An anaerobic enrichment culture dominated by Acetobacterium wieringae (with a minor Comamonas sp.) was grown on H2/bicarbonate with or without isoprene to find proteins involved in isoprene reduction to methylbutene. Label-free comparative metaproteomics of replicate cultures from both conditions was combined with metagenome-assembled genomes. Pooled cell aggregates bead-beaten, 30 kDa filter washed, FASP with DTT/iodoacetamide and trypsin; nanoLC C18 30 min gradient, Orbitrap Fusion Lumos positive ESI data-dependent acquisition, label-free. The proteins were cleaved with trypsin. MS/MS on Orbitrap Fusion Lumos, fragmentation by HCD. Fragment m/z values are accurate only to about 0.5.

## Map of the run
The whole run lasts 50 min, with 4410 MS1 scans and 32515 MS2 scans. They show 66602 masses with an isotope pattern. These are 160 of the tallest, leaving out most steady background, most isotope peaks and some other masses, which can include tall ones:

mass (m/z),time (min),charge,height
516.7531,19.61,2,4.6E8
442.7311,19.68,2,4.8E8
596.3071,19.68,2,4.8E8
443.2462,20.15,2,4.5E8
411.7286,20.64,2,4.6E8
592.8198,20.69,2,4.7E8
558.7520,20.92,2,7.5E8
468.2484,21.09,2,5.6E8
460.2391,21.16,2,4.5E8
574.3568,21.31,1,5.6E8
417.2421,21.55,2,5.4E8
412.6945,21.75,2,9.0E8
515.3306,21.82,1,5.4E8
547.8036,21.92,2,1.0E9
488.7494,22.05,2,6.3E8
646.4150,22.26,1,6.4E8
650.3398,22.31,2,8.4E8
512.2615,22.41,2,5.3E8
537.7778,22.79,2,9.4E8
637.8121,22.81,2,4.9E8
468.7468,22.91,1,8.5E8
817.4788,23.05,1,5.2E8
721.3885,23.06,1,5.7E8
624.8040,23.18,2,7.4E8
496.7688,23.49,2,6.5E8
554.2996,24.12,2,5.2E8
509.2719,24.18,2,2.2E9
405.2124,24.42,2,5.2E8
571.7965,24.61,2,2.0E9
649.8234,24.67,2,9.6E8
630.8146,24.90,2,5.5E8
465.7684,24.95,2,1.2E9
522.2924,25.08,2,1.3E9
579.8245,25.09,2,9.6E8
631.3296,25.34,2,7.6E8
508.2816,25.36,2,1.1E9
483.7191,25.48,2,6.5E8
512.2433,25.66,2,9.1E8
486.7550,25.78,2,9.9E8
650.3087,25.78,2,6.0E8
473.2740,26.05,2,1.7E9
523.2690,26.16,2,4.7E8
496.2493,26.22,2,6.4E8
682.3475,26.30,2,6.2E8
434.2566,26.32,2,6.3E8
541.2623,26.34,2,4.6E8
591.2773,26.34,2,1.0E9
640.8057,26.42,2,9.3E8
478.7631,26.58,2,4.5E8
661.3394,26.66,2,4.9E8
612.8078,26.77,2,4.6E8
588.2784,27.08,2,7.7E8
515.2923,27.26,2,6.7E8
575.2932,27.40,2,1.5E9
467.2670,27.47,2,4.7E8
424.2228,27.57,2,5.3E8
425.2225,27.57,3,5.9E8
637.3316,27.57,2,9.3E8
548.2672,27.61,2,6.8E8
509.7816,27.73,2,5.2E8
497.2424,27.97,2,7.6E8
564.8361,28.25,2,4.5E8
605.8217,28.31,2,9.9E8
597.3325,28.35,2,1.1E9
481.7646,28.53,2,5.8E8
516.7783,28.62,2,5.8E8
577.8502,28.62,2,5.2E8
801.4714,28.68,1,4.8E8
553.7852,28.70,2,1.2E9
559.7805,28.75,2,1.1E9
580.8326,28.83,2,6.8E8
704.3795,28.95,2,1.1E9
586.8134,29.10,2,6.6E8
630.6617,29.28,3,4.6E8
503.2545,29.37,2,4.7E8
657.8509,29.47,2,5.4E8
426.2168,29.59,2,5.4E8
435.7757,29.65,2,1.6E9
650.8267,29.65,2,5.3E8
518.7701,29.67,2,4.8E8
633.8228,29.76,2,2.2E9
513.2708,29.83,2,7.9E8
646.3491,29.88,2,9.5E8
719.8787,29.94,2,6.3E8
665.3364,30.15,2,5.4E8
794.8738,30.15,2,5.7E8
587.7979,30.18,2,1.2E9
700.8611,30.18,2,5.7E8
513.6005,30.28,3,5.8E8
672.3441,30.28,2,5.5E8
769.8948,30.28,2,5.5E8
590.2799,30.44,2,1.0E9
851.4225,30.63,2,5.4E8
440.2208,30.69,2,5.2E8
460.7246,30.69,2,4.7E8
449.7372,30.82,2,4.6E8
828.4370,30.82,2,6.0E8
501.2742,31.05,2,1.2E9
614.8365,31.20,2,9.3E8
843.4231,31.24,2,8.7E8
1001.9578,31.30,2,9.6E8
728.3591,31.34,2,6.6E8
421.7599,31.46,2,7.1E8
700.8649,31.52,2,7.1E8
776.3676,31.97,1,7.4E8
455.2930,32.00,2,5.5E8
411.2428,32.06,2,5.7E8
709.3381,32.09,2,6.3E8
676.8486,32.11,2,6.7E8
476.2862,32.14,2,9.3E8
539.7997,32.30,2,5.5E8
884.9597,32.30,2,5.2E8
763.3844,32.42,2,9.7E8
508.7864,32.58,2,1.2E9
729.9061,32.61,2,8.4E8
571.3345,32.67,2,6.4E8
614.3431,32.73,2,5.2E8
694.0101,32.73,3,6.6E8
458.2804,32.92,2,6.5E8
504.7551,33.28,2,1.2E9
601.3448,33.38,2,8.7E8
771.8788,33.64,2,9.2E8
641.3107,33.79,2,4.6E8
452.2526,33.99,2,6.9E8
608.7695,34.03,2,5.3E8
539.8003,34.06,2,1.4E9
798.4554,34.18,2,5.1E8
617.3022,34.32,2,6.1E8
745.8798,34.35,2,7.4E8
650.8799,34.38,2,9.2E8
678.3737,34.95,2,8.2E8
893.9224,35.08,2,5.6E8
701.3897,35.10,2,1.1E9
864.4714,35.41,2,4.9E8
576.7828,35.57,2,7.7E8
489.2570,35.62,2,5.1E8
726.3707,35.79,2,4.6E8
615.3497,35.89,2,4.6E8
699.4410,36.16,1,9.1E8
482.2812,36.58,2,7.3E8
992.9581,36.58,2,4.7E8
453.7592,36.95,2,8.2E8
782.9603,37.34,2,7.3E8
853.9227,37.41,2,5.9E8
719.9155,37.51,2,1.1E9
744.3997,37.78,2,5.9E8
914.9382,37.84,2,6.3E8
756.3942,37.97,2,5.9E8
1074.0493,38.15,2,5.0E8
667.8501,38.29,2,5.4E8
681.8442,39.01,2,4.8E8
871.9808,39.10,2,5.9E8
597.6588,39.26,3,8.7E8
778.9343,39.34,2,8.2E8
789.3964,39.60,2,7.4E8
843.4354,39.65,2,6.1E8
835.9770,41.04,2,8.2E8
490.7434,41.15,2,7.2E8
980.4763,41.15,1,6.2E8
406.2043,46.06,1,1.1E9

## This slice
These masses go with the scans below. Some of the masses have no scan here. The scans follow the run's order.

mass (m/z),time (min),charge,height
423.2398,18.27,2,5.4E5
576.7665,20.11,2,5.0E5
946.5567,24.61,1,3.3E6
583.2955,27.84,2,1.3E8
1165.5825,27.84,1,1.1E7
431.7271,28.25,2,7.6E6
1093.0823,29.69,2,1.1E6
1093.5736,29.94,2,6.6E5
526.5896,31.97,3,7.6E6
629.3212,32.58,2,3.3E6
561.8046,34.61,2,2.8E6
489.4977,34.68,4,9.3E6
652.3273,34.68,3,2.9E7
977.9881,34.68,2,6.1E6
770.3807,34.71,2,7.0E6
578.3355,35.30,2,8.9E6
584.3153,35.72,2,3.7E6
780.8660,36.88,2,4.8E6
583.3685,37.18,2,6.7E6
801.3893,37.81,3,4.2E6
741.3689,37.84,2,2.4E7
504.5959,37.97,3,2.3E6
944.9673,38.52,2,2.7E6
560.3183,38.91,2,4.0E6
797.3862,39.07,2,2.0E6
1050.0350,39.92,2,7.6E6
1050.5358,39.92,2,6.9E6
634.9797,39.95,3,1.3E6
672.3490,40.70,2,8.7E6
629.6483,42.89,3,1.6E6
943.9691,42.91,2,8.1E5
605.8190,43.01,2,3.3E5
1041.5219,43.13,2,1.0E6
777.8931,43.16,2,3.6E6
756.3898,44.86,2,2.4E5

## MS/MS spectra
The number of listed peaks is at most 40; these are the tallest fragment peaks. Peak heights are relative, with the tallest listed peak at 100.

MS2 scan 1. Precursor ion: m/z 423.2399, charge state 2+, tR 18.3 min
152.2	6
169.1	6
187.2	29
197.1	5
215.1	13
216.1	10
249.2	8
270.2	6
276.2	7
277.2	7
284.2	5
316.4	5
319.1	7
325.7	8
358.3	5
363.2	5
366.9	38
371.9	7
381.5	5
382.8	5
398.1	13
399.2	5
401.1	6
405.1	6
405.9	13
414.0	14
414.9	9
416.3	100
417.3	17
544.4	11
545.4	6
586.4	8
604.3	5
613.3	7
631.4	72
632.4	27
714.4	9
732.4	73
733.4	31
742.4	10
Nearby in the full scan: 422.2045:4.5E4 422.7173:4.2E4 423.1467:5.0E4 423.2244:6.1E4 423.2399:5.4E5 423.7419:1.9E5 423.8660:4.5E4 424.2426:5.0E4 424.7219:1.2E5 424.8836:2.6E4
Putative peptide: LTSKPGDK
Match confidence: almost certain, 99%
Fragment matches: a2 (187.2); b2-H2O (197.1); b2 (215.1); b3-H2O (284.2); y6 2+ (316.4); y3 (319.1); y7 2+ (366.9); y4-H2O (398.1); y4 (416.3); y4 13C (417.3); y5 (544.4); y6-H2O (613.3); y6 (631.4); y6 13C (632.4); y7-H2O (714.4); y7 (732.4); y7 13C (733.4)

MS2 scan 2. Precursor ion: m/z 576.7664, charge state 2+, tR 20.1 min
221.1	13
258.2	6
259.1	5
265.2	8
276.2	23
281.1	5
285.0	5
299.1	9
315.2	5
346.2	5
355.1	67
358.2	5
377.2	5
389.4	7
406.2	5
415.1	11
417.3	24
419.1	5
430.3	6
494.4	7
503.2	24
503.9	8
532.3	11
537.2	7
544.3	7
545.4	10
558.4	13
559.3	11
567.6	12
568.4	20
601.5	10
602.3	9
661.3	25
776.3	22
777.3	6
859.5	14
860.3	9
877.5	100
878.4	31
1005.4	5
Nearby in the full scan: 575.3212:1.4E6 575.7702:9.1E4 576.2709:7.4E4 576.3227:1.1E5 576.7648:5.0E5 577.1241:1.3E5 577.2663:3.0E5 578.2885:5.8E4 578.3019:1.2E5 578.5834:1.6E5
Putative peptide: FKTDEN[Deamidated]NQR
Match confidence: highly likely, 95%
Fragment matches: b2-H2O (258.2); b2 (276.2); b3 (377.2); y3 (417.3); y7-H2O 2+ (430.3); y8-H2O 2+ (494.4); y8 2+ (503.2); y4 (532.3); prec-H2O 2+ (567.6); y5 (661.3); y6 (776.3); y6 13C (777.3); y7-H2O (859.5); y7 (877.5); y7 13C (878.4); y8 (1005.4)

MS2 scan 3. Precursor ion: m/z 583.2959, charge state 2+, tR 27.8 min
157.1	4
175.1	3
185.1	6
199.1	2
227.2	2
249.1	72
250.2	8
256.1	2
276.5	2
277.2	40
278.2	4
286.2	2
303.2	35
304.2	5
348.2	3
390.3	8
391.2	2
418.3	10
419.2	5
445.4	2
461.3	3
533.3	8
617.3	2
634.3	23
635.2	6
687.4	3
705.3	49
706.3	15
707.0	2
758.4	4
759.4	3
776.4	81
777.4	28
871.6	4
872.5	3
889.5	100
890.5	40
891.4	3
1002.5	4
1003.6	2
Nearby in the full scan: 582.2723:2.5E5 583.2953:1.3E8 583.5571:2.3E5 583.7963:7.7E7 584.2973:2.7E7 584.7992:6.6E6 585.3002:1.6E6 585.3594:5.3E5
Putative peptide: YIIAATDDQR
Match confidence: almost certain, 99%
Fragment matches: y1-H2O (157.1); y1 (175.1); a2 (249.1); b2 (277.2); y2-NH3 (286.2); y2 (303.2); b3 (390.3); b3 13C (391.2); y3 (418.3); y8 2+ (445.4); b4 (461.3); y4 (533.3); y5-NH3 (617.3); y5 (634.3); y5 13C (635.2); y6-H2O (687.4); y6 (705.3); y6 13C (706.3); y7-H2O (758.4); y7 (776.4); y7 13C (777.4); y8-H2O (871.6); y8 (889.5); y8 13C (890.5); y9 (1002.5); y9 13C (1003.6)

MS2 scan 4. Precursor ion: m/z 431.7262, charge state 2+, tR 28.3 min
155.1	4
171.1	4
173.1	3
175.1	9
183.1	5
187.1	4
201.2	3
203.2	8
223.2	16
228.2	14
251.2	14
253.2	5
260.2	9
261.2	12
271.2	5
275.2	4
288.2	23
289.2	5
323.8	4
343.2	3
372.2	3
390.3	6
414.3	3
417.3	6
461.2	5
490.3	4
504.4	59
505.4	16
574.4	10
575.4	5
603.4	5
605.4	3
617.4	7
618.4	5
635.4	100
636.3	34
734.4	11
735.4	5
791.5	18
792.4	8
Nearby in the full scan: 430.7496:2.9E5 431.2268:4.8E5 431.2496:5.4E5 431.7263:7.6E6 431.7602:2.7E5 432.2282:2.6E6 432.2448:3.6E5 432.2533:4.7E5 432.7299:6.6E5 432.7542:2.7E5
Putative peptide: AGVMSEIR
Match confidence: almost certain, 99%
Fragment matches: y1 (175.1); b3 (228.2); y2-NH3 (271.2); y2 (288.2); y3 (417.3); y4 (504.4); y4 13C (505.4); y5-H2O (617.4); y5 (635.4); y5 13C (636.3); y6 (734.4); y6 13C (735.4); y7 (791.5); y7 13C (792.4)

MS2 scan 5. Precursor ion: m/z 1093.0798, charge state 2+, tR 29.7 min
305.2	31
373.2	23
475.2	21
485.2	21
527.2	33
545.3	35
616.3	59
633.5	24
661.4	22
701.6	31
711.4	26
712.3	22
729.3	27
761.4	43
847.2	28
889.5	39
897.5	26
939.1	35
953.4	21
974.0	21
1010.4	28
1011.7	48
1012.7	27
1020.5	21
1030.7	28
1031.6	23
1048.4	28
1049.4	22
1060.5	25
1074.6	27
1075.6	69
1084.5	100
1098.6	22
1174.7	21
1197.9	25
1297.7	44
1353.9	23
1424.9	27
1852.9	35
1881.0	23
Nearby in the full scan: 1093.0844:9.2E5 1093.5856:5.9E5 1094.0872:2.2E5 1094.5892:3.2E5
Putative peptide: LREQEANGISVVGAGAGTGISAK
Match confidence: almost certain, 99%
Fragment matches: y3 (305.2); y5 (475.2); b4 (527.2); y7-NH3 (616.3); y7 (633.5); y9 (761.4); y11 (889.5); b9 (1011.7); b9 13C (1012.7); prec-H2O 2+ (1084.5); b10 (1098.6); y14 (1174.7); b11 (1197.9); b13 (1353.9); b14 (1424.9); b20 (1881.0)

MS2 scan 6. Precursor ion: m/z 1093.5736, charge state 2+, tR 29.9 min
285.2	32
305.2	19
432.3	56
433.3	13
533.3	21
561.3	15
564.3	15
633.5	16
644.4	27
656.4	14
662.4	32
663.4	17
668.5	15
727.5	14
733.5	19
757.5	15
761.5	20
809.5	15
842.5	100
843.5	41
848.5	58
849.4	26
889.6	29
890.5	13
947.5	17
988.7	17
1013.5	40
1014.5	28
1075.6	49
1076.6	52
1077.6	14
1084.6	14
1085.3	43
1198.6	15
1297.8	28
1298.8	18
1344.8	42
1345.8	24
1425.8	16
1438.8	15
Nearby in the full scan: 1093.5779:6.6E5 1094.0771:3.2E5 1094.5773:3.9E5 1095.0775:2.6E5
Against scan 5, this peptide measures about 0.99 Da heavier. The peaks in common include that scan's y3, y7, y9 and y11.
Putative peptide: LREQEAN[Deamidated]GISVVGAGAGTGISAK
Match confidence: highly likely, 90%
Fragment matches: y3 (305.2); y7 (633.5); y15 2+ (644.4); b5 (656.4); b6 (727.5); y9 (761.5); b7 (842.5); b7 13C (843.5); y11 (889.6); y11 13C (890.5); y12 (988.7); prec-H2O 2+ (1084.6); b11 (1198.6); b12 (1297.8); b12 13C (1298.8); y16 (1344.8); y16 13C (1345.8); b14 (1425.8)

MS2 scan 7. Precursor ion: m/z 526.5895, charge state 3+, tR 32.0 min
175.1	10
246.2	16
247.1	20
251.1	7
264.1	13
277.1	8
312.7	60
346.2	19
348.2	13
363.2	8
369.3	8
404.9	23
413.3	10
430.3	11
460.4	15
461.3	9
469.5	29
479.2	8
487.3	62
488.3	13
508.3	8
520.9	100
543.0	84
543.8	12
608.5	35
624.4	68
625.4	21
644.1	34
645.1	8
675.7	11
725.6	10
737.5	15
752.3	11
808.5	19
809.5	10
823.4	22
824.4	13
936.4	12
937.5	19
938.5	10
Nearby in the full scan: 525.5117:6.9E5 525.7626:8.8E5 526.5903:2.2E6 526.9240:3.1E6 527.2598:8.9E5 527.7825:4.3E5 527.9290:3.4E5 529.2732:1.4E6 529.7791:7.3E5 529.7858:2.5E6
Putative peptide: QYAMFEAIHGSAPR
Match confidence: almost certain, 99%
Fragment matches: y1 (175.1); a2 (264.1); y6 2+ (312.7); b3-NH3 (346.2); b3 (363.2); y7 2+ (369.3); y8 2+ (404.9); y4-NH3 (413.3); y4 (430.3); y9-H2O 2+ (460.4); y9 2+ (469.5); y5 (487.3); y5 13C (488.3); prec-H2O 3+ (520.9); y10 2+ (543.0); y11 2+ (608.5); y6 (624.4); y6 13C (625.4); y12 2+ (644.1); y13 2+ (725.6); y7 (737.5); b6-H2O (752.3); y8 (808.5); y8 13C (809.5); b7-H2O (823.4); b7-H2O 13C (824.4); y9 or b8-NH3 (937.5)

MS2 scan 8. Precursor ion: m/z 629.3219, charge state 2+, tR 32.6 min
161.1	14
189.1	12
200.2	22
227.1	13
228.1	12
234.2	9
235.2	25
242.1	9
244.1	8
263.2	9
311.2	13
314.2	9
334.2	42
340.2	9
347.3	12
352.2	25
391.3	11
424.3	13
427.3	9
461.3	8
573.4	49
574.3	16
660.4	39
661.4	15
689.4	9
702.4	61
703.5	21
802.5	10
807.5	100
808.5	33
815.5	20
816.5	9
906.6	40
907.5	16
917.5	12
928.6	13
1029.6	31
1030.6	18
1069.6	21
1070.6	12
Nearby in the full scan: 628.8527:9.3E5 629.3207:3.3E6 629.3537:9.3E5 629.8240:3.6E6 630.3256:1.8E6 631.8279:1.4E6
Putative peptide: TSYVFSPEISK
Match confidence: almost certain, 99%
Fragment matches: a2 (161.1); b2 (189.1); y2 (234.2); b3-H2O (334.2); y3 (347.3); b3 (352.2); y5 (573.4); y5 13C (574.3); y6 (660.4); y6 13C (661.4); y7 (807.5); y7 13C (808.5); y8 (906.6); y8 13C (907.5); y9 (1069.6); y9 13C (1070.6)

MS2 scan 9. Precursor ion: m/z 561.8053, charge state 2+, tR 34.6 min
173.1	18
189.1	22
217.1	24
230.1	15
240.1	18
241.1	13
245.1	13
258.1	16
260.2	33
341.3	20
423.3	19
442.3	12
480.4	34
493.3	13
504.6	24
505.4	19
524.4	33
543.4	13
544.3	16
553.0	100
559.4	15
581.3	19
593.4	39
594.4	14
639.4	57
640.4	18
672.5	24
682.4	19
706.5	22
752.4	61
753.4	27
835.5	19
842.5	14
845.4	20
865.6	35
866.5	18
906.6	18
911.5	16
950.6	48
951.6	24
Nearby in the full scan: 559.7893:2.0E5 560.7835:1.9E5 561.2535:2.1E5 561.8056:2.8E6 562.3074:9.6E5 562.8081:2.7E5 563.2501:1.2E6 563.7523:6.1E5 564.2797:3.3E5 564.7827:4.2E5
Putative peptide: ATDEIIGYLK
Match confidence: almost certain, 99%
Fragment matches: b2 (173.1); y2 or a3 (260.2); y3 (423.3); y4 (480.4); prec-H2O 2+ (553.0); y5 (593.4); y5 13C (594.4); b7-H2O (682.4); y6 (706.5); y7 (835.5); b8-H2O (845.4); y8 (950.6); y8 13C (951.6)

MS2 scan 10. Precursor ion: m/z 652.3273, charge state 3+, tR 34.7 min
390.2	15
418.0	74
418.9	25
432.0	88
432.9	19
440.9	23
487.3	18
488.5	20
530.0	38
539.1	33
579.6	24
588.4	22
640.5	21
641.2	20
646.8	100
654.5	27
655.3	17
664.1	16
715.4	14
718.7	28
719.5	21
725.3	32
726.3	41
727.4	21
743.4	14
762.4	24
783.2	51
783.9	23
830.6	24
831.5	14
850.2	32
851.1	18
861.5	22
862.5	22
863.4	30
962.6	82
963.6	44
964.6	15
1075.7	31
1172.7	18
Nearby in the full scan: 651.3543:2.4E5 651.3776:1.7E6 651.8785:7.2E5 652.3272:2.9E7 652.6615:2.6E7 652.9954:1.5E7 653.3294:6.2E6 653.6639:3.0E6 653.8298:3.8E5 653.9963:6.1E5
Putative peptide: QQHDYAHITVMEELIK
Match confidence: highly likely, 90%
Fragment matches: b7 2+ (440.9); b8-H2O 2+ (488.5); b10-H2O 2+ (588.4); b6-H2O (725.3); b6-NH3 (726.3); b6 (743.4); y6 (762.4); b13-H2O 2+ (783.2); y14 2+ (850.2); y7 (861.5); b7-H2O (862.5); b7-NH3 (863.4); y8 (962.6); y8 13C (963.6); y9 (1075.7)

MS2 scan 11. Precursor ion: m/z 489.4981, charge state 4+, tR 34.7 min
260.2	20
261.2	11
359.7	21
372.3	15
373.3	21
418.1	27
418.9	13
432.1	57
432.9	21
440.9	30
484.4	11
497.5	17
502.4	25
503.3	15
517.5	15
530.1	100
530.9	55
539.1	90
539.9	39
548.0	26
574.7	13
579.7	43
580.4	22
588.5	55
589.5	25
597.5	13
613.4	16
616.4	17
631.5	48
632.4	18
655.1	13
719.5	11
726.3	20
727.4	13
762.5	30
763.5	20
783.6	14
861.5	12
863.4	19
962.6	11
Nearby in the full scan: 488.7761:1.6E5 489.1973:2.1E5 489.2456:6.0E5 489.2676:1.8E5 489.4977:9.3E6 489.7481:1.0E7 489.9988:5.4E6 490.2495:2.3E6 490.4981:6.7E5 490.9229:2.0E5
The same neutral mass as scan 10, at another charge and at about the same time. The peaks in common include that scan's b7 2+, y6, y7 and y8.
Putative peptide: QQHDYAHITVMEELIK
Match confidence: almost certain, 99%
Fragment matches: y2 (260.2); b6 2+ (372.3); y3 (373.3); b7 2+ (440.9); y4-H2O (484.4); b8 2+ (497.5); y4 (502.4); b9 2+ (548.0); b10-H2O 2+ (588.5); b10 2+ (597.5); y5-H2O (613.4); y5 (631.5); y5 13C (632.4); b6-NH3 (726.3); y6 (762.5); y7 (861.5); b7-NH3 (863.4); y8 (962.6)

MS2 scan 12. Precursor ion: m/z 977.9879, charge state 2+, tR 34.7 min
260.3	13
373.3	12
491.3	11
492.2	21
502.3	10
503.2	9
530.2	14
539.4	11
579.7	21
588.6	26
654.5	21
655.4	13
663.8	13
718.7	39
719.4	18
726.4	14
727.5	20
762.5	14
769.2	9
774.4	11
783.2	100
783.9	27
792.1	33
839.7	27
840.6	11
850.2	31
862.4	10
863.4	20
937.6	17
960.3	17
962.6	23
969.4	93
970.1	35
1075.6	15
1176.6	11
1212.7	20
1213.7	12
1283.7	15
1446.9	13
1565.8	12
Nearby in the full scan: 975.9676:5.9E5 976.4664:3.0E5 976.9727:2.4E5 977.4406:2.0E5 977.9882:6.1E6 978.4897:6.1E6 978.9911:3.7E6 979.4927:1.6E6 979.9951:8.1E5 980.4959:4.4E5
Same neutral mass as scan 10, at another charge and at about the same time. Recurring here: scan 10's y6, y8, y9 and y14 2+.
Putative peptide: QQHDYAHITVMEELIK
Match confidence: almost certain, 99%
Fragment matches: y2 (260.3); y3 (373.3); b4-H2O (491.3); b4-NH3 (492.2); y4 (502.3); b6-NH3 (726.4); b12 2+ (727.5); y6 (762.5); b13 2+ (792.1); y14 2+ (850.2); b7-H2O (862.4); b7-NH3 (863.4); y8 (962.6); prec-H2O 2+ (969.4); y9 (1075.6); b10-NH3 (1176.6); y10 (1212.7); y10 13C (1213.7); y11 (1283.7); y12 (1446.9); b13-NH3 (1565.8)

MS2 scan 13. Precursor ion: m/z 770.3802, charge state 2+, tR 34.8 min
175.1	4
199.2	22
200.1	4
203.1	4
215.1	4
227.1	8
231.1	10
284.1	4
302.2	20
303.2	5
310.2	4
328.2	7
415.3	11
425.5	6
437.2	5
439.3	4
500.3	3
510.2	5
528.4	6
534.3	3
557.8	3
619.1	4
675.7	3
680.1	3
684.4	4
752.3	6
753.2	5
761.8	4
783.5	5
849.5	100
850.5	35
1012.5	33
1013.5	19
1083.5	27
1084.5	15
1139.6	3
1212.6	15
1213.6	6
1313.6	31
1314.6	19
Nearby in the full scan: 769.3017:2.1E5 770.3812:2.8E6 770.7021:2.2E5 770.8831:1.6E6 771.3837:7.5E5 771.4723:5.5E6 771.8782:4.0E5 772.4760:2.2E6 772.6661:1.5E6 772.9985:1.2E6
Putative peptide: LITEAYPSMEMVR
Match confidence: almost certain, 99%
Fragment matches: y1 (175.1); a2 (199.2); b2 (227.1); b3-H2O (310.2); b3 (328.2); y7 2+ (425.5); b4-H2O (439.3); a5 (500.3); b5-H2O (510.2); b5 (528.4); y4 (534.3); y6 (752.3); y7 (849.5); y7 13C (850.5); y8 (1012.5); y8 13C (1013.5); y9 (1083.5); y9 13C (1084.5); y10 (1212.6); y10 13C (1213.6); y11 (1313.6); y11 13C (1314.6)

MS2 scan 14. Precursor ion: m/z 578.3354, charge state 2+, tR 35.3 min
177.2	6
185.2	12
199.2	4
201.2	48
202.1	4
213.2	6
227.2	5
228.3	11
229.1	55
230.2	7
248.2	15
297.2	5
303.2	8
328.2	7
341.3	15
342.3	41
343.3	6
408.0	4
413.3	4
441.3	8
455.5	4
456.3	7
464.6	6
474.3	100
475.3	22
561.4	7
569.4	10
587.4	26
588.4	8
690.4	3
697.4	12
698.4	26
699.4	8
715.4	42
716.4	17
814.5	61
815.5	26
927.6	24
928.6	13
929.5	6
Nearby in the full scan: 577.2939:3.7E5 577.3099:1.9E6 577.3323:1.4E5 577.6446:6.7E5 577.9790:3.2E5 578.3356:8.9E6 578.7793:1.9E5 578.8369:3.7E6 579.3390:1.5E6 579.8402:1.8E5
Putative peptide: DLLVQIPETK
Match confidence: almost certain, 99%
Fragment matches: a2 (201.2); b2 (229.1); y2 (248.2); b3 (342.3); y7 2+ (408.0); a4 (413.3); b4 (441.3); y4-H2O (456.3); y8 2+ (464.6); y4 (474.3); y4 13C (475.3); y5 (587.4); y5 13C (588.4); y6-H2O (697.4); y6-NH3 (698.4); y6-NH3 13C (699.4); y6 (715.4); y6 13C (716.4); y7 (814.5); y7 13C (815.5); y8 (927.6); y8 13C (928.6)

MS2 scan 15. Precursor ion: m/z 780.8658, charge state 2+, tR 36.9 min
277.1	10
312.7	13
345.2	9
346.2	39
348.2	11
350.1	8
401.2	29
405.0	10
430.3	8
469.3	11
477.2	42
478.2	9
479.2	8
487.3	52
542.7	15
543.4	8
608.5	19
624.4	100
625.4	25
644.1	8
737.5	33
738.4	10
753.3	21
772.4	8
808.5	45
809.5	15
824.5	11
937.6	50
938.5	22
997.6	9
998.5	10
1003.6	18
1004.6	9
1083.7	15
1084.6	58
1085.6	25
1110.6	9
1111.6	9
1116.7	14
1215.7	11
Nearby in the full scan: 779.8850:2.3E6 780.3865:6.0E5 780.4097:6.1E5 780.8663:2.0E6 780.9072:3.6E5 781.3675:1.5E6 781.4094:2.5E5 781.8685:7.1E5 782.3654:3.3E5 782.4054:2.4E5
Relative to scan 7, the neutral mass is about 17.03 Da lighter. The peaks in common include scan 7's y4, y5, y7, y8, y8 2+, y10 2+, y11 2+ and y12 2+. Moved by the same mass: that scan's b3 to 346.2.
Putative peptide: [Gln->pyro-Glu]-QYAMFEAIHGSAPR
Match confidence: almost certain, 99%
Fragment matches: b3 (346.2); y8 2+ (405.0); y4 (430.3); y5-H2O or y9 2+ (469.3); b4 (477.2); b4 13C (478.2); y5 (487.3); y10 2+ (542.7); y11 2+ (608.5); y6 or b5 (624.4); y12 2+ (644.1); y7 (737.5); y7 13C (738.4); b6 (753.3); y8 (808.5); y8 13C (809.5); b7 (824.5); y9 (937.6); y9 13C (938.5); y10 (1084.6); y10 13C (1085.6); y11 (1215.7)

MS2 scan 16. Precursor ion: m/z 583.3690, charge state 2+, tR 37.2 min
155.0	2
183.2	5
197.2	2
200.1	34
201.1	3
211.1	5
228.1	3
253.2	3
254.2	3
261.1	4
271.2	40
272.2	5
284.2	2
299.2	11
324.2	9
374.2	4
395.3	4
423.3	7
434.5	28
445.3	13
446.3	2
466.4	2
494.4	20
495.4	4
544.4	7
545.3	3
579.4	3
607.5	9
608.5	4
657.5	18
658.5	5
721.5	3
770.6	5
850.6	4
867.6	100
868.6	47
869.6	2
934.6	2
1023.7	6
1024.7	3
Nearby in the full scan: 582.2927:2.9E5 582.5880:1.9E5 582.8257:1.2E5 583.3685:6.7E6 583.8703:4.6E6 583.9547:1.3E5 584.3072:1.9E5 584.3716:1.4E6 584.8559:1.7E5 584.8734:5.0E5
Putative peptide: AAGVPILVAINK
Match confidence: almost certain, 99%
Fragment matches: b3 (200.1); y2 (261.1); a4 (271.2); b4 (299.2); y3 (374.2); y8 2+ (434.5); y4 (445.3); y4 13C (446.3); y5 (544.4); y5 13C (545.3); y6 (657.5); y6 13C (658.5); b8 (721.5); y7 (770.6); y8-NH3 (850.6); y8 (867.6); y8 13C (868.6); y10 (1023.7); y10 13C (1024.7)

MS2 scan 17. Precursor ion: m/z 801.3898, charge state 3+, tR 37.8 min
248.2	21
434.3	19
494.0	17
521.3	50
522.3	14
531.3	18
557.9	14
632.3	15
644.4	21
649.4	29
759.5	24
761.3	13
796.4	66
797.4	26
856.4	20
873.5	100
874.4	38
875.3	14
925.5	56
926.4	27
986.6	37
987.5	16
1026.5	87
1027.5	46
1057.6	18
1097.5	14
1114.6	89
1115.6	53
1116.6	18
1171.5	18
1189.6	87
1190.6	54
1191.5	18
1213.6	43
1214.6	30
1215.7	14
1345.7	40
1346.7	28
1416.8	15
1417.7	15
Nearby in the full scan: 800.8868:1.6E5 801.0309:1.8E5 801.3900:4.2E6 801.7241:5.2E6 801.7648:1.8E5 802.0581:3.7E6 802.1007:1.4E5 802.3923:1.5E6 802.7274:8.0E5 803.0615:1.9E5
Putative peptide: KGDVMIDNIAGVYTEFQSGETK
Match confidence: almost certain, 99%
Fragment matches: y2 (248.2); y4 (434.3); b9 2+ (494.0); y5 (521.3); y5 13C (522.3); b5 (531.3); b11 2+ (557.9); y6-NH3 (632.3); b6 (644.4); y6 (649.4); b7 (759.5); y7 (796.4); y7 13C (797.4); b8-NH3 (856.4); b8 (873.5); b8 13C (874.4); y8 (925.5); y8 13C (926.4); b9 (986.6); b9 13C (987.5); y9 (1026.5); y9 13C (1027.5); b10 (1057.6); b11 (1114.6); b11 13C (1115.6); y10-H2O (1171.5); y10 (1189.6); y10 13C (1190.6); b12 (1213.6); b12 13C (1214.6); y12 (1345.7); y12 13C (1346.7); y13 (1416.8); y13 13C (1417.7)

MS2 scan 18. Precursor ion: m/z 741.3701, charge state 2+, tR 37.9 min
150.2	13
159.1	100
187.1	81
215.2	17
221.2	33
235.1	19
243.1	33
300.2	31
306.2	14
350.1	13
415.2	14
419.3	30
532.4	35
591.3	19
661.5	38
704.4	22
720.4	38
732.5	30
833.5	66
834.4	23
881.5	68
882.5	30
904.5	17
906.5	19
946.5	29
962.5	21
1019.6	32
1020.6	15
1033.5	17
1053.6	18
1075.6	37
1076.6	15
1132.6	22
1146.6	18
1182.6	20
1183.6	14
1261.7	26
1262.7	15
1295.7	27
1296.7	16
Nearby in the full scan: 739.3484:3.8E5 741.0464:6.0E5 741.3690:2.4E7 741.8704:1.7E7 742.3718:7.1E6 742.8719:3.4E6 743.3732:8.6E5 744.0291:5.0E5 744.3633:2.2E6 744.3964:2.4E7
Putative peptide: SVLEGDPHALIEAM
Match confidence: almost certain, 99%
Fragment matches: y1 (150.2); a2 (159.1); b2 (187.1); y2 (221.2); b3 (300.2); y3 (350.1); prec-H2O 2+ (732.5); y8 (881.5); y8 13C (882.5); b9 (906.5); b10 (1019.6); b10 13C (1020.6); y10 (1053.6); b11 (1132.6); y11 (1182.6); y11 13C (1183.6); b12 (1261.7); b12 13C (1262.7); y12 (1295.7); y12 13C (1296.7)

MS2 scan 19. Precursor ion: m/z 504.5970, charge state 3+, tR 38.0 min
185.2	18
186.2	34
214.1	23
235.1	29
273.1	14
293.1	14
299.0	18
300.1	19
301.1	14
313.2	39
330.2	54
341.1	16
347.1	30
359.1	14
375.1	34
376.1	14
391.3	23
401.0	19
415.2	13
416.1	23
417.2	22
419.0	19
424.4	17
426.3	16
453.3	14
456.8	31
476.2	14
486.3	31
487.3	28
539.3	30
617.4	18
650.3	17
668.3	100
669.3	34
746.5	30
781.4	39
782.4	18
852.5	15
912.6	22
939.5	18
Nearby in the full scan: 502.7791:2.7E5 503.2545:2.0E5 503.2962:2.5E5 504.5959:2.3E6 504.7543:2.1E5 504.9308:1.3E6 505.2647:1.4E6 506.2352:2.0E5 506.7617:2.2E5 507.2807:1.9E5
Putative peptide: NVVLFSAIEDNYK
Match confidence: almost certain, 99%
Fragment matches: a2 (186.2); b2 (214.1); b3 (313.2); y6 2+ (391.3); y3 (424.4); b4 (426.3); y4 (539.3); y5-H2O or y11 2+ (650.3); y5 (668.3); y5 13C (669.3); y6 (781.4); y6 13C (782.4); y7 (852.5); y8 (939.5)

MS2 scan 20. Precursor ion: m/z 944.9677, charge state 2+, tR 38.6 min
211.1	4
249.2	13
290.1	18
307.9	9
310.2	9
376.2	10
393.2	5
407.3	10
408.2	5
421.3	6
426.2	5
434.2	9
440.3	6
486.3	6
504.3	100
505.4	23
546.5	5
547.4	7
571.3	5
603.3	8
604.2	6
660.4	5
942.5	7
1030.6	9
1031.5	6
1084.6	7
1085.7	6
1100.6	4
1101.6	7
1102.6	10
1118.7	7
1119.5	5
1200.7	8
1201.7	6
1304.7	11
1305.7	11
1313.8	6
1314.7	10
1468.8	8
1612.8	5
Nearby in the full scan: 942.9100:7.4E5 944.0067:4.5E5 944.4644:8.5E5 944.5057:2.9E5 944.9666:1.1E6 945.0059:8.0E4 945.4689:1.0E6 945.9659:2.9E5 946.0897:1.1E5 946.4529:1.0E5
Putative peptide: GSYLYGEGLDVMVPPYK via the M+1 peak
Match confidence: almost certain, 99%
Fragment matches: b3-H2O (290.1); y2 (310.2); a4 (393.2); y3 (407.3); b4 (421.3); y4-H2O (486.3); y4 (504.3); y4 13C (505.4); y5 (603.3); y10-H2O (1100.6); y10-NH3 (1101.6); y10 (1118.7); y10 13C (1119.5); y12 (1304.7); y12 13C (1305.7)

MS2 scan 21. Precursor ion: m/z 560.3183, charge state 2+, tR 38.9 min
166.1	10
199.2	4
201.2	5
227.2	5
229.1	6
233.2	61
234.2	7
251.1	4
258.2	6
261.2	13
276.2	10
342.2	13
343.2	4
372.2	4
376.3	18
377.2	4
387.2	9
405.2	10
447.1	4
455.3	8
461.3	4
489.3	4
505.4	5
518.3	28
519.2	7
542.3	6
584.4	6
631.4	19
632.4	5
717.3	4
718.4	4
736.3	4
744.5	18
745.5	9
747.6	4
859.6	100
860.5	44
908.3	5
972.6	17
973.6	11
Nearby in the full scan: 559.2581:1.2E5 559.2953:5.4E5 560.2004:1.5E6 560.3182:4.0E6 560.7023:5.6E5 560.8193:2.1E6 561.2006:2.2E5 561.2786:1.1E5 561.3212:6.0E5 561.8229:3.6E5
Putative peptide: FLDLILEEK
Match confidence: almost certain, 99%
Fragment matches: a2 (233.2); y2-H2O (258.2); b2 (261.2); y2 (276.2); b3 (376.3); b3 13C (377.2); y3-H2O (387.2); y3 (405.2); a4 (461.3); b4 (489.3); y4 (518.3); y4 13C (519.2); b5-H2O (584.4); y5 (631.4); y5 13C (632.4); y6 (744.5); y6 13C (745.5); y7 (859.6); y7 13C (860.5); y8 (972.6); b8 (973.6)

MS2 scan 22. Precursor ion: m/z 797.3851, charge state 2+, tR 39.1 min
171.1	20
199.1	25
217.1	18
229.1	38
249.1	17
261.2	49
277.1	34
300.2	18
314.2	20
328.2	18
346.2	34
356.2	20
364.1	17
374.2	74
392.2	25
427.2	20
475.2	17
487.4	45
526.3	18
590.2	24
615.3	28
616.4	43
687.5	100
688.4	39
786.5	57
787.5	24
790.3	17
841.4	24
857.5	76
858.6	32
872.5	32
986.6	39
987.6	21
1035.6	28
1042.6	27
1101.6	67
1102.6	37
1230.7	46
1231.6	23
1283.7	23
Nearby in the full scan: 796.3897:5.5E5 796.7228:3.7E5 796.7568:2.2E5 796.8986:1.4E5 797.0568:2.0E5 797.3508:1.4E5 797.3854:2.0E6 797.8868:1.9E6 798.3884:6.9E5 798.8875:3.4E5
Putative peptide: ESFEDEAVAEILNK
Match confidence: almost certain, 99%
Fragment matches: b2-H2O (199.1); b2 (217.1); y2 (261.2); b3-H2O (346.2); y3-H2O (356.2); b3 (364.1); y3 (374.2); b4-H2O (475.2); y4 (487.4); b5-H2O (590.2); y5 (616.4); y6 (687.5); y6 13C (688.4); y7 (786.5); y7 13C (787.5); b7-H2O (790.3); y8 (857.5); y8 13C (858.6); y9 (986.6); y9 13C (987.6); y10 (1101.6); y10 13C (1102.6); y11 (1230.7); y11 13C (1231.6)

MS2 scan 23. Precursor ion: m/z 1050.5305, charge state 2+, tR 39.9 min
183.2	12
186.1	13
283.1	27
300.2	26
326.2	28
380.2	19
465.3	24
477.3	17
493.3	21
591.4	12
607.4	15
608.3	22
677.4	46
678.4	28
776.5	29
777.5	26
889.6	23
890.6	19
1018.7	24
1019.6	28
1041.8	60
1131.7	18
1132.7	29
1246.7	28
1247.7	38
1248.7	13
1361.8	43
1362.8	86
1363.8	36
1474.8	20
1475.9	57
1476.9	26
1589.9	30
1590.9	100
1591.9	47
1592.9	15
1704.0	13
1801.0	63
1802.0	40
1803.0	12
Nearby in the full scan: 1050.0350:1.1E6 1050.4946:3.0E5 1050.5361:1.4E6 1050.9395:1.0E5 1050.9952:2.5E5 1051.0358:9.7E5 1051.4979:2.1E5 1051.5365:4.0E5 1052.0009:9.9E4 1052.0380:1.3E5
Putative peptide: QGNPIDIDDLEIVSLN[Deamidated]TSR
Match confidence: less likely, 20%
Alternatives: QGNPIDIDDLEIVSLNTSR via the M+1 peak [less likely, 20%]
Deamidation and a 13C precursor both add about 1 Da.
Fragment matches under the best match: b2 (186.1); b3-NH3 (283.1); b3 (300.2); b4-NH3 (380.2); b5-NH3 (493.3); y5 (591.4); b6-H2O (607.4); b6-NH3 (608.3); y6 (678.4); y7 (777.5); y8 (890.6); y9 (1019.6); prec-H2O 2+ (1041.8); y10 (1132.7); y11 (1247.7); y11 13C (1248.7); y12 (1362.8); y12 13C (1363.8); y13 (1475.9); y13 13C (1476.9); y14 (1590.9); y14 13C (1591.9); y15 (1704.0); y16 (1801.0); y16 13C (1802.0)

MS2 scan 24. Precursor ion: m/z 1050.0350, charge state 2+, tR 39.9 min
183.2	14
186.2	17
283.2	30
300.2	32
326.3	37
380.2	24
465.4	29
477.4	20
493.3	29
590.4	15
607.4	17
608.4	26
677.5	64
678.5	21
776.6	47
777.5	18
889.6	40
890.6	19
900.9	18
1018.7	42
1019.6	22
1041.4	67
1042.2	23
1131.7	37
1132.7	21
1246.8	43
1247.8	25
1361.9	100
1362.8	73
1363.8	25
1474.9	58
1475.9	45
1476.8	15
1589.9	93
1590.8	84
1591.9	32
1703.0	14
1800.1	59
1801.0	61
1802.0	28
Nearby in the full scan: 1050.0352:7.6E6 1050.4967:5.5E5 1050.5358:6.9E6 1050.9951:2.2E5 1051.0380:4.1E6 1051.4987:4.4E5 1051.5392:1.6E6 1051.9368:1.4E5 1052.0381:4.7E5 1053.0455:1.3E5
Putative peptide: QGNPIDIDDLEIVSLNTSR
Match confidence: almost certain, 99%
Fragment matches: b2 (186.2); b3-NH3 (283.2); b3 (300.2); b4-NH3 (380.2); y4 (477.4); b5-NH3 (493.3); y5 (590.4); b6-H2O (607.4); b6-NH3 (608.4); y6 (677.5); y6 13C (678.5); y7 (776.6); y7 13C (777.5); y8 (889.6); y8 13C (890.6); y16 2+ (900.9); y9 (1018.7); y9 13C (1019.6); prec-H2O 2+ (1041.4); y10 (1131.7); y10 13C (1132.7); y11 (1246.8); y11 13C (1247.8); y12 (1361.9); y12 13C (1362.8); y13 (1474.9); y13 13C (1475.9); y14 (1589.9); y14 13C (1590.8); y15 (1703.0); y16 (1800.1); y16 13C (1801.0)

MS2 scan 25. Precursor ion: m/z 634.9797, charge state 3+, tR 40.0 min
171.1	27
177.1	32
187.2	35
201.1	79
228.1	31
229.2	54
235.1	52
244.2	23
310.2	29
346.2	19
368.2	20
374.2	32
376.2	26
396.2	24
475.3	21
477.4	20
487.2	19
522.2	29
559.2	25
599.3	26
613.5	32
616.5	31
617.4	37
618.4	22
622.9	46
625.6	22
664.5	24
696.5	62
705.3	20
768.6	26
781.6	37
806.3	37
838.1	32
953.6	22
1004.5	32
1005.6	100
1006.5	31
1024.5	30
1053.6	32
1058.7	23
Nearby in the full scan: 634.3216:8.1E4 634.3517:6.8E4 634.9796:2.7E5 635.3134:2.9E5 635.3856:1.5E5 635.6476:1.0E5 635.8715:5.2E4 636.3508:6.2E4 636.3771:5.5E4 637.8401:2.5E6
Putative peptide: DLLGLFGYAM[Oxidation]TSEEGKR
Match confidence: almost certain, 99%
Fragment matches: a2 (201.1); b2 (229.2); y8 2+ (477.4); y15 3+ (559.2); y11 2+ (622.9); y12 2+ (696.5); y6 (705.3); y14 2+ (781.6); y7 (806.3); y15 2+ (838.1); y8 (953.6); y9 (1024.5)

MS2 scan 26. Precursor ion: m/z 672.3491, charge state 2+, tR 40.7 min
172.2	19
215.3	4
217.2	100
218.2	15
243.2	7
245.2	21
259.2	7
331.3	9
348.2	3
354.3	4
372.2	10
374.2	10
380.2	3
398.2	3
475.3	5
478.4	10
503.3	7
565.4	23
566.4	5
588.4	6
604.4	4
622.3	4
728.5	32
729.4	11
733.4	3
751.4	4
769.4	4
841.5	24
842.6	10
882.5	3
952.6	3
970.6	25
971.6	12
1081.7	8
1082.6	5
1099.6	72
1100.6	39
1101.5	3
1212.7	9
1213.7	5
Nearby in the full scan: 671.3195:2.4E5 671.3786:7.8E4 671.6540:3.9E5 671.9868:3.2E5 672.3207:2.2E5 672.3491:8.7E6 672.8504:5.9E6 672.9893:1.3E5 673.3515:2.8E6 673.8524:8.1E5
Putative peptide: MIEELYSFLAK
Match confidence: almost certain, 99%
Fragment matches: a2 (217.2); b2 (245.2); y3 (331.3); b3 (374.2); a4 (475.3); y4 (478.4); b4 (503.3); y5 (565.4); y5 13C (566.4); a5 (588.4); y6 (728.5); y6 13C (729.4); a6 (751.4); y7 (841.5); y7 13C (842.6); y8-H2O (952.6); y8 (970.6); y8 13C (971.6); y9-H2O (1081.7); y9 (1099.6); y9 13C (1100.6); y10 (1212.7); y10 13C (1213.7)

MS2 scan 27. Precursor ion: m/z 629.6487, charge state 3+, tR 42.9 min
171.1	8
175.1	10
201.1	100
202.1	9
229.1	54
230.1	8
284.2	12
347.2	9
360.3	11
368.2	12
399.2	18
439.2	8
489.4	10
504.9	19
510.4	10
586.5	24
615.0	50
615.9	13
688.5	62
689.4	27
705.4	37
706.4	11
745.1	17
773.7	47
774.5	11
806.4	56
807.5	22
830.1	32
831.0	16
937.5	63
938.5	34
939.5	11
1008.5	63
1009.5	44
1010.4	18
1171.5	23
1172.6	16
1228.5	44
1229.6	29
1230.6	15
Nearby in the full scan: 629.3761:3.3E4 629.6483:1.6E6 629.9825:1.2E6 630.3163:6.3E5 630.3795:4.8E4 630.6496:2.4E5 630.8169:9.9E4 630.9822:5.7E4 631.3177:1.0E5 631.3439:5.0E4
Compared with scan 25, the neutral mass is about 15.99 Da lighter. The peaks in common include that scan's b2, y6 and y7. Moved by the same mass, divided by the ion's charge: that scan's y8 to 937.5, y9 to 1008.5, y11 2+ to 615.0, y12 2+ to 688.5, y14 2+ to 773.7.
Putative peptide: DLLGLFGYAMTSEEGKR
Match confidence: almost certain, 99%
Fragment matches: y1 (175.1); a2 (201.1); b2 (229.1); y3 (360.3); b4 (399.2); y4 (489.4); y9 2+ (504.9); y10 2+ (586.5); y11 2+ (615.0); y12 2+ (688.5); y6 (705.4); y6 13C (706.4); y13 2+ (745.1); y14 2+ (773.7); y7 (806.4); y7 13C (807.5); y15 2+ (830.1); y8 (937.5); y8 13C (938.5); y9 (1008.5); y9 13C (1009.5); y10 (1171.5); y10 13C (1172.6); y11 (1228.5); y11 13C (1229.6)

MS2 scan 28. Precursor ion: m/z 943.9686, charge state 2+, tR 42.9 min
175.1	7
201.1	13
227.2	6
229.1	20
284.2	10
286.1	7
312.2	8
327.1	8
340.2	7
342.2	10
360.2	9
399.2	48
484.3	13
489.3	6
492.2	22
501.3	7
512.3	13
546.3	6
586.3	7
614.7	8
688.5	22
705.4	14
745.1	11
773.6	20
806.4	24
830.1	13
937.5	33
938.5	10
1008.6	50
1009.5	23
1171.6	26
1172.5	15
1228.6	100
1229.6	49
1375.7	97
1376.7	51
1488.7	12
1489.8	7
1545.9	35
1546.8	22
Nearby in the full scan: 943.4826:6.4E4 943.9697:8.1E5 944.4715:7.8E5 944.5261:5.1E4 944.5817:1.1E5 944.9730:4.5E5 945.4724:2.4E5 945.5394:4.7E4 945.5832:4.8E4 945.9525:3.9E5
Same neutral mass as scan 27, at another charge and at about the same time. The peaks in common include scan 27's y9, y10, y10 2+, y11, y11 2+, y13 2+, y14 2+ and y15 2+.
Putative peptide: DLLGLFGYAMTSEEGKR
Match confidence: almost certain, 99%
Fragment matches: y1 (175.1); a2 (201.1); b2 (229.1); y2-NH3 (286.1); b3 (342.2); y3 (360.2); b4 (399.2); a5 (484.3); y4 (489.3); b5 (512.3); y10 2+ (586.3); y11 2+ (614.7); y12 2+ or a7 (688.5); y6 (705.4); y13 2+ (745.1); y14 2+ (773.6); y7 (806.4); y15 2+ (830.1); y8 (937.5); y8 13C (938.5); y9 (1008.6); y9 13C (1009.5); y10 (1171.6); y10 13C (1172.5); y11 (1228.6); y11 13C (1229.6); y12 (1375.7); y12 13C (1376.7); y13 (1488.7); y13 13C (1489.8); y14 (1545.9); y14 13C (1546.8)

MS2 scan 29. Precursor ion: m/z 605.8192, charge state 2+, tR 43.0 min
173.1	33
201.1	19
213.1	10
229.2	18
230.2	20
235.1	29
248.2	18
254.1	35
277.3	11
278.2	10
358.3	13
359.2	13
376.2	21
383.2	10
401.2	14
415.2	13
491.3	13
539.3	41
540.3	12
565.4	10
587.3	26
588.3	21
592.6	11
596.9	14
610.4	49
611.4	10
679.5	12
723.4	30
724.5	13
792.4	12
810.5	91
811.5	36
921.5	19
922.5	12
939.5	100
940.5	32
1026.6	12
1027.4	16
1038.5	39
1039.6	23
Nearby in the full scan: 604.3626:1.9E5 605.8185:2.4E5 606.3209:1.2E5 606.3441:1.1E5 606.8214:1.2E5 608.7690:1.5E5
Putative peptide: ATVESLAYQTK
Match confidence: almost certain, 99%
Fragment matches: b2 (173.1); y2-H2O (230.2); y2 (248.2); b3-H2O (254.1); y3-H2O (358.3); y3 (376.2); b4-H2O (383.2); b4 (401.2); y4 (539.3); y4 13C (540.3); prec-H2O 2+ (596.9); y5 (610.4); y5 13C (611.4); y6 (723.4); y6 13C (724.5); y7-H2O (792.4); y7 (810.5); y7 13C (811.5); y8-H2O (921.5); y8 (939.5); y8 13C (940.5); y9 (1038.5); y9 13C (1039.6)

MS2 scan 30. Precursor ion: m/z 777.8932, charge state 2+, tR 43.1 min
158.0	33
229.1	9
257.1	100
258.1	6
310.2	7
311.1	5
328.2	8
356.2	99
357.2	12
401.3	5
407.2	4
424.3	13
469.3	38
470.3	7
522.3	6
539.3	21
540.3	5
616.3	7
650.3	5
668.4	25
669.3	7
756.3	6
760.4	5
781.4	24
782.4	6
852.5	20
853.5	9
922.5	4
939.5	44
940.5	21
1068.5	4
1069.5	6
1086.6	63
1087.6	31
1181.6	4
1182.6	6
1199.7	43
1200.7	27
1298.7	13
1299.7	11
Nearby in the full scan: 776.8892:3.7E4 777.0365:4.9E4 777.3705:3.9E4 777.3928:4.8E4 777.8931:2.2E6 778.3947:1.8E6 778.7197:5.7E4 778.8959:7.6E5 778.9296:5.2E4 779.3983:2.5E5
Compared with scan 19, this peptide measures about 43.00 Da heavier. Shared peaks include scan 19's y3, y4, y5, y6, y7 and y8. Shifted by that mass: that scan's b2 to 257.1, b3 to 356.2, b4 to 469.3.
Putative peptide: [Carbamyl]-NVVLFSAIEDNYK
Match confidence: highly likely, 90%
Fragment matches: b1 (158.0); a2 (229.1); b2 (257.1); y2 (310.2); a3 (328.2); b3 (356.2); b3 13C (357.2); y3-NH3 (407.2); y3 (424.3); b4 (469.3); y4-NH3 (522.3); y4 (539.3); y4 13C (540.3); b5 (616.3); y5-H2O (650.3); y5 (668.4); y5 13C (669.3); b7-H2O (756.3); y6 (781.4); y6 13C (782.4); y7 (852.5); y7 13C (853.5); y8-NH3 (922.5); y8 (939.5); y8 13C (940.5); y9-H2O (1068.5); y9-NH3 (1069.5); y9 (1086.6); y9 13C (1087.6); y10-H2O (1181.6); y10-NH3 (1182.6); y10 (1199.7); y10 13C (1200.7); y11 (1298.7); y11 13C (1299.7)

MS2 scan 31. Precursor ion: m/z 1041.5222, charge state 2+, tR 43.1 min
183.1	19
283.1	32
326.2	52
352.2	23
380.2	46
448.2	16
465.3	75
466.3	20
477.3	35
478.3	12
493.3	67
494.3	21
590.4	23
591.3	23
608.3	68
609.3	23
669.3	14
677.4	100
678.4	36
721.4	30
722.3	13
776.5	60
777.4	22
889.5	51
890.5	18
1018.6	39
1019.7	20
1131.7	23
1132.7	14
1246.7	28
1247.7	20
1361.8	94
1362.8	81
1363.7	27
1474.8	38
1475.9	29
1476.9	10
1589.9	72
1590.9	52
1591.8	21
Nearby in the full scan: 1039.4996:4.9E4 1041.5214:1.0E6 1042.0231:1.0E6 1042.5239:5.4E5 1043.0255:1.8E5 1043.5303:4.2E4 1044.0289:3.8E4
Relative to scan 24, this peptide measures about 17.03 Da lighter. Recurring here: scan 24's y7, y8, y9, y10, y11, y12, y13 and y14. Shifted by that mass: that scan's b3 to 283.1.
Putative peptide: [Gln->pyro-Glu]-QGNPIDIDDLEIVSLNTSR
Match confidence: almost certain, 99%
Fragment matches: b3 (283.1); a4 (352.2); b4 (380.2); a5 (465.3); y4 (477.3); y4 13C (478.3); b5 (493.3); b5 13C (494.3); y5 (590.4); b6-NH3 (591.3); b6 (608.3); b6 13C (609.3); y6 (677.4); y6 13C (678.4); b7 (721.4); b7 13C (722.3); y7 (776.5); y7 13C (777.4); y8 (889.5); y8 13C (890.5); y9 (1018.6); y9 13C (1019.7); y10 (1131.7); y10 13C (1132.7); y11 (1246.7); y11 13C (1247.7); y12 (1361.8); y12 13C (1362.8); y13 (1474.8); y13 13C (1475.9); y14 (1589.9); y14 13C (1590.9)

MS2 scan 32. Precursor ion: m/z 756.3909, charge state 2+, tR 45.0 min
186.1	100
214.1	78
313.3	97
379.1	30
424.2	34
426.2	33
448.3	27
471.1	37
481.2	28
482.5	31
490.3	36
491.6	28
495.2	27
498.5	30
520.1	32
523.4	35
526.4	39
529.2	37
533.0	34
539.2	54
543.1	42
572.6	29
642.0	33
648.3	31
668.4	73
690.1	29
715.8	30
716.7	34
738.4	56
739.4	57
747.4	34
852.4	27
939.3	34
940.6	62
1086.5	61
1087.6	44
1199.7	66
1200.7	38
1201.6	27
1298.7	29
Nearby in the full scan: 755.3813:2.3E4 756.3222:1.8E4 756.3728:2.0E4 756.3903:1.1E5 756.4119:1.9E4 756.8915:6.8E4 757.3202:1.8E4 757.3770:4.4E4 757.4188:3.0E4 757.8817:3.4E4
The same neutral mass as scan 19, at another charge, but 7 min later. Shared peaks include scan 19's b2, b3, b4, y3, y4, y5, y7 and y8.
Putative peptide: NVVLFSAIEDNYK
Match confidence: almost certain, 99%
Fragment matches: a2 (186.1); b2 (214.1); b3 (313.3); y3 (424.2); b4 (426.2); y4 (539.2); y5 (668.4); prec-H2O 2+ (747.4); y7 (852.4); y8 (939.3); y9 (1086.5); y9 13C (1087.6); y10 (1199.7); y10 13C (1200.7); y11 (1298.7)

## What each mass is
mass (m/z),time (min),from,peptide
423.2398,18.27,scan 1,LTSKPGDK
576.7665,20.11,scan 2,FKTDEN[Deamidated]NQR
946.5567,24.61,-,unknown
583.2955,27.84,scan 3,YIIAATDDQR
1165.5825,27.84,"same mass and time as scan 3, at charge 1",YIIAATDDQR
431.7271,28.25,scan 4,AGVMSEIR
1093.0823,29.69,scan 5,LREQEANGISVVGAGAGTGISAK
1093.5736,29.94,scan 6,LREQEAN[Deamidated]GISVVGAGAGTGISAK
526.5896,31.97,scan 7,QYAMFEAIHGSAPR
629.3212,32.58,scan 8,TSYVFSPEISK
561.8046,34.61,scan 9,ATDEIIGYLK
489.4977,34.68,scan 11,QQHDYAHITVMEELIK
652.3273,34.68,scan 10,QQHDYAHITVMEELIK
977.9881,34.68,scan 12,QQHDYAHITVMEELIK
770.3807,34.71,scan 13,LITEAYPSMEMVR
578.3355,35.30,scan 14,DLLVQIPETK
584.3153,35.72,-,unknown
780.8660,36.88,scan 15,[Gln->pyro-Glu]-QYAMFEAIHGSAPR
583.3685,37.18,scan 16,AAGVPILVAINK
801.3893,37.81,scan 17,KGDVMIDNIAGVYTEFQSGETK
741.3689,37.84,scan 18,SVLEGDPHALIEAM
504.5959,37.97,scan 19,NVVLFSAIEDNYK
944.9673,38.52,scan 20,GSYLYGEGLDVMVPPYK via the M+1 peak
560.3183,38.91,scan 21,FLDLILEEK
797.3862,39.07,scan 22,ESFEDEAVAEILNK
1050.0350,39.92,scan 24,QGNPIDIDDLEIVSLNTSR
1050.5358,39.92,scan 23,QGNPIDIDDLEIVSLN[Deamidated]TSR (only a guess)
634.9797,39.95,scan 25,DLLGLFGYAM[Oxidation]TSEEGKR
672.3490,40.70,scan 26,MIEELYSFLAK
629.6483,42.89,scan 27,DLLGLFGYAMTSEEGKR
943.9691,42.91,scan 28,DLLGLFGYAMTSEEGKR
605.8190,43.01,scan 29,ATVESLAYQTK
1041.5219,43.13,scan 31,[Gln->pyro-Glu]-QGNPIDIDDLEIVSLNTSR
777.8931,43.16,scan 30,[Carbamyl]-NVVLFSAIEDNYK
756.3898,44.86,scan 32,NVVLFSAIEDNYK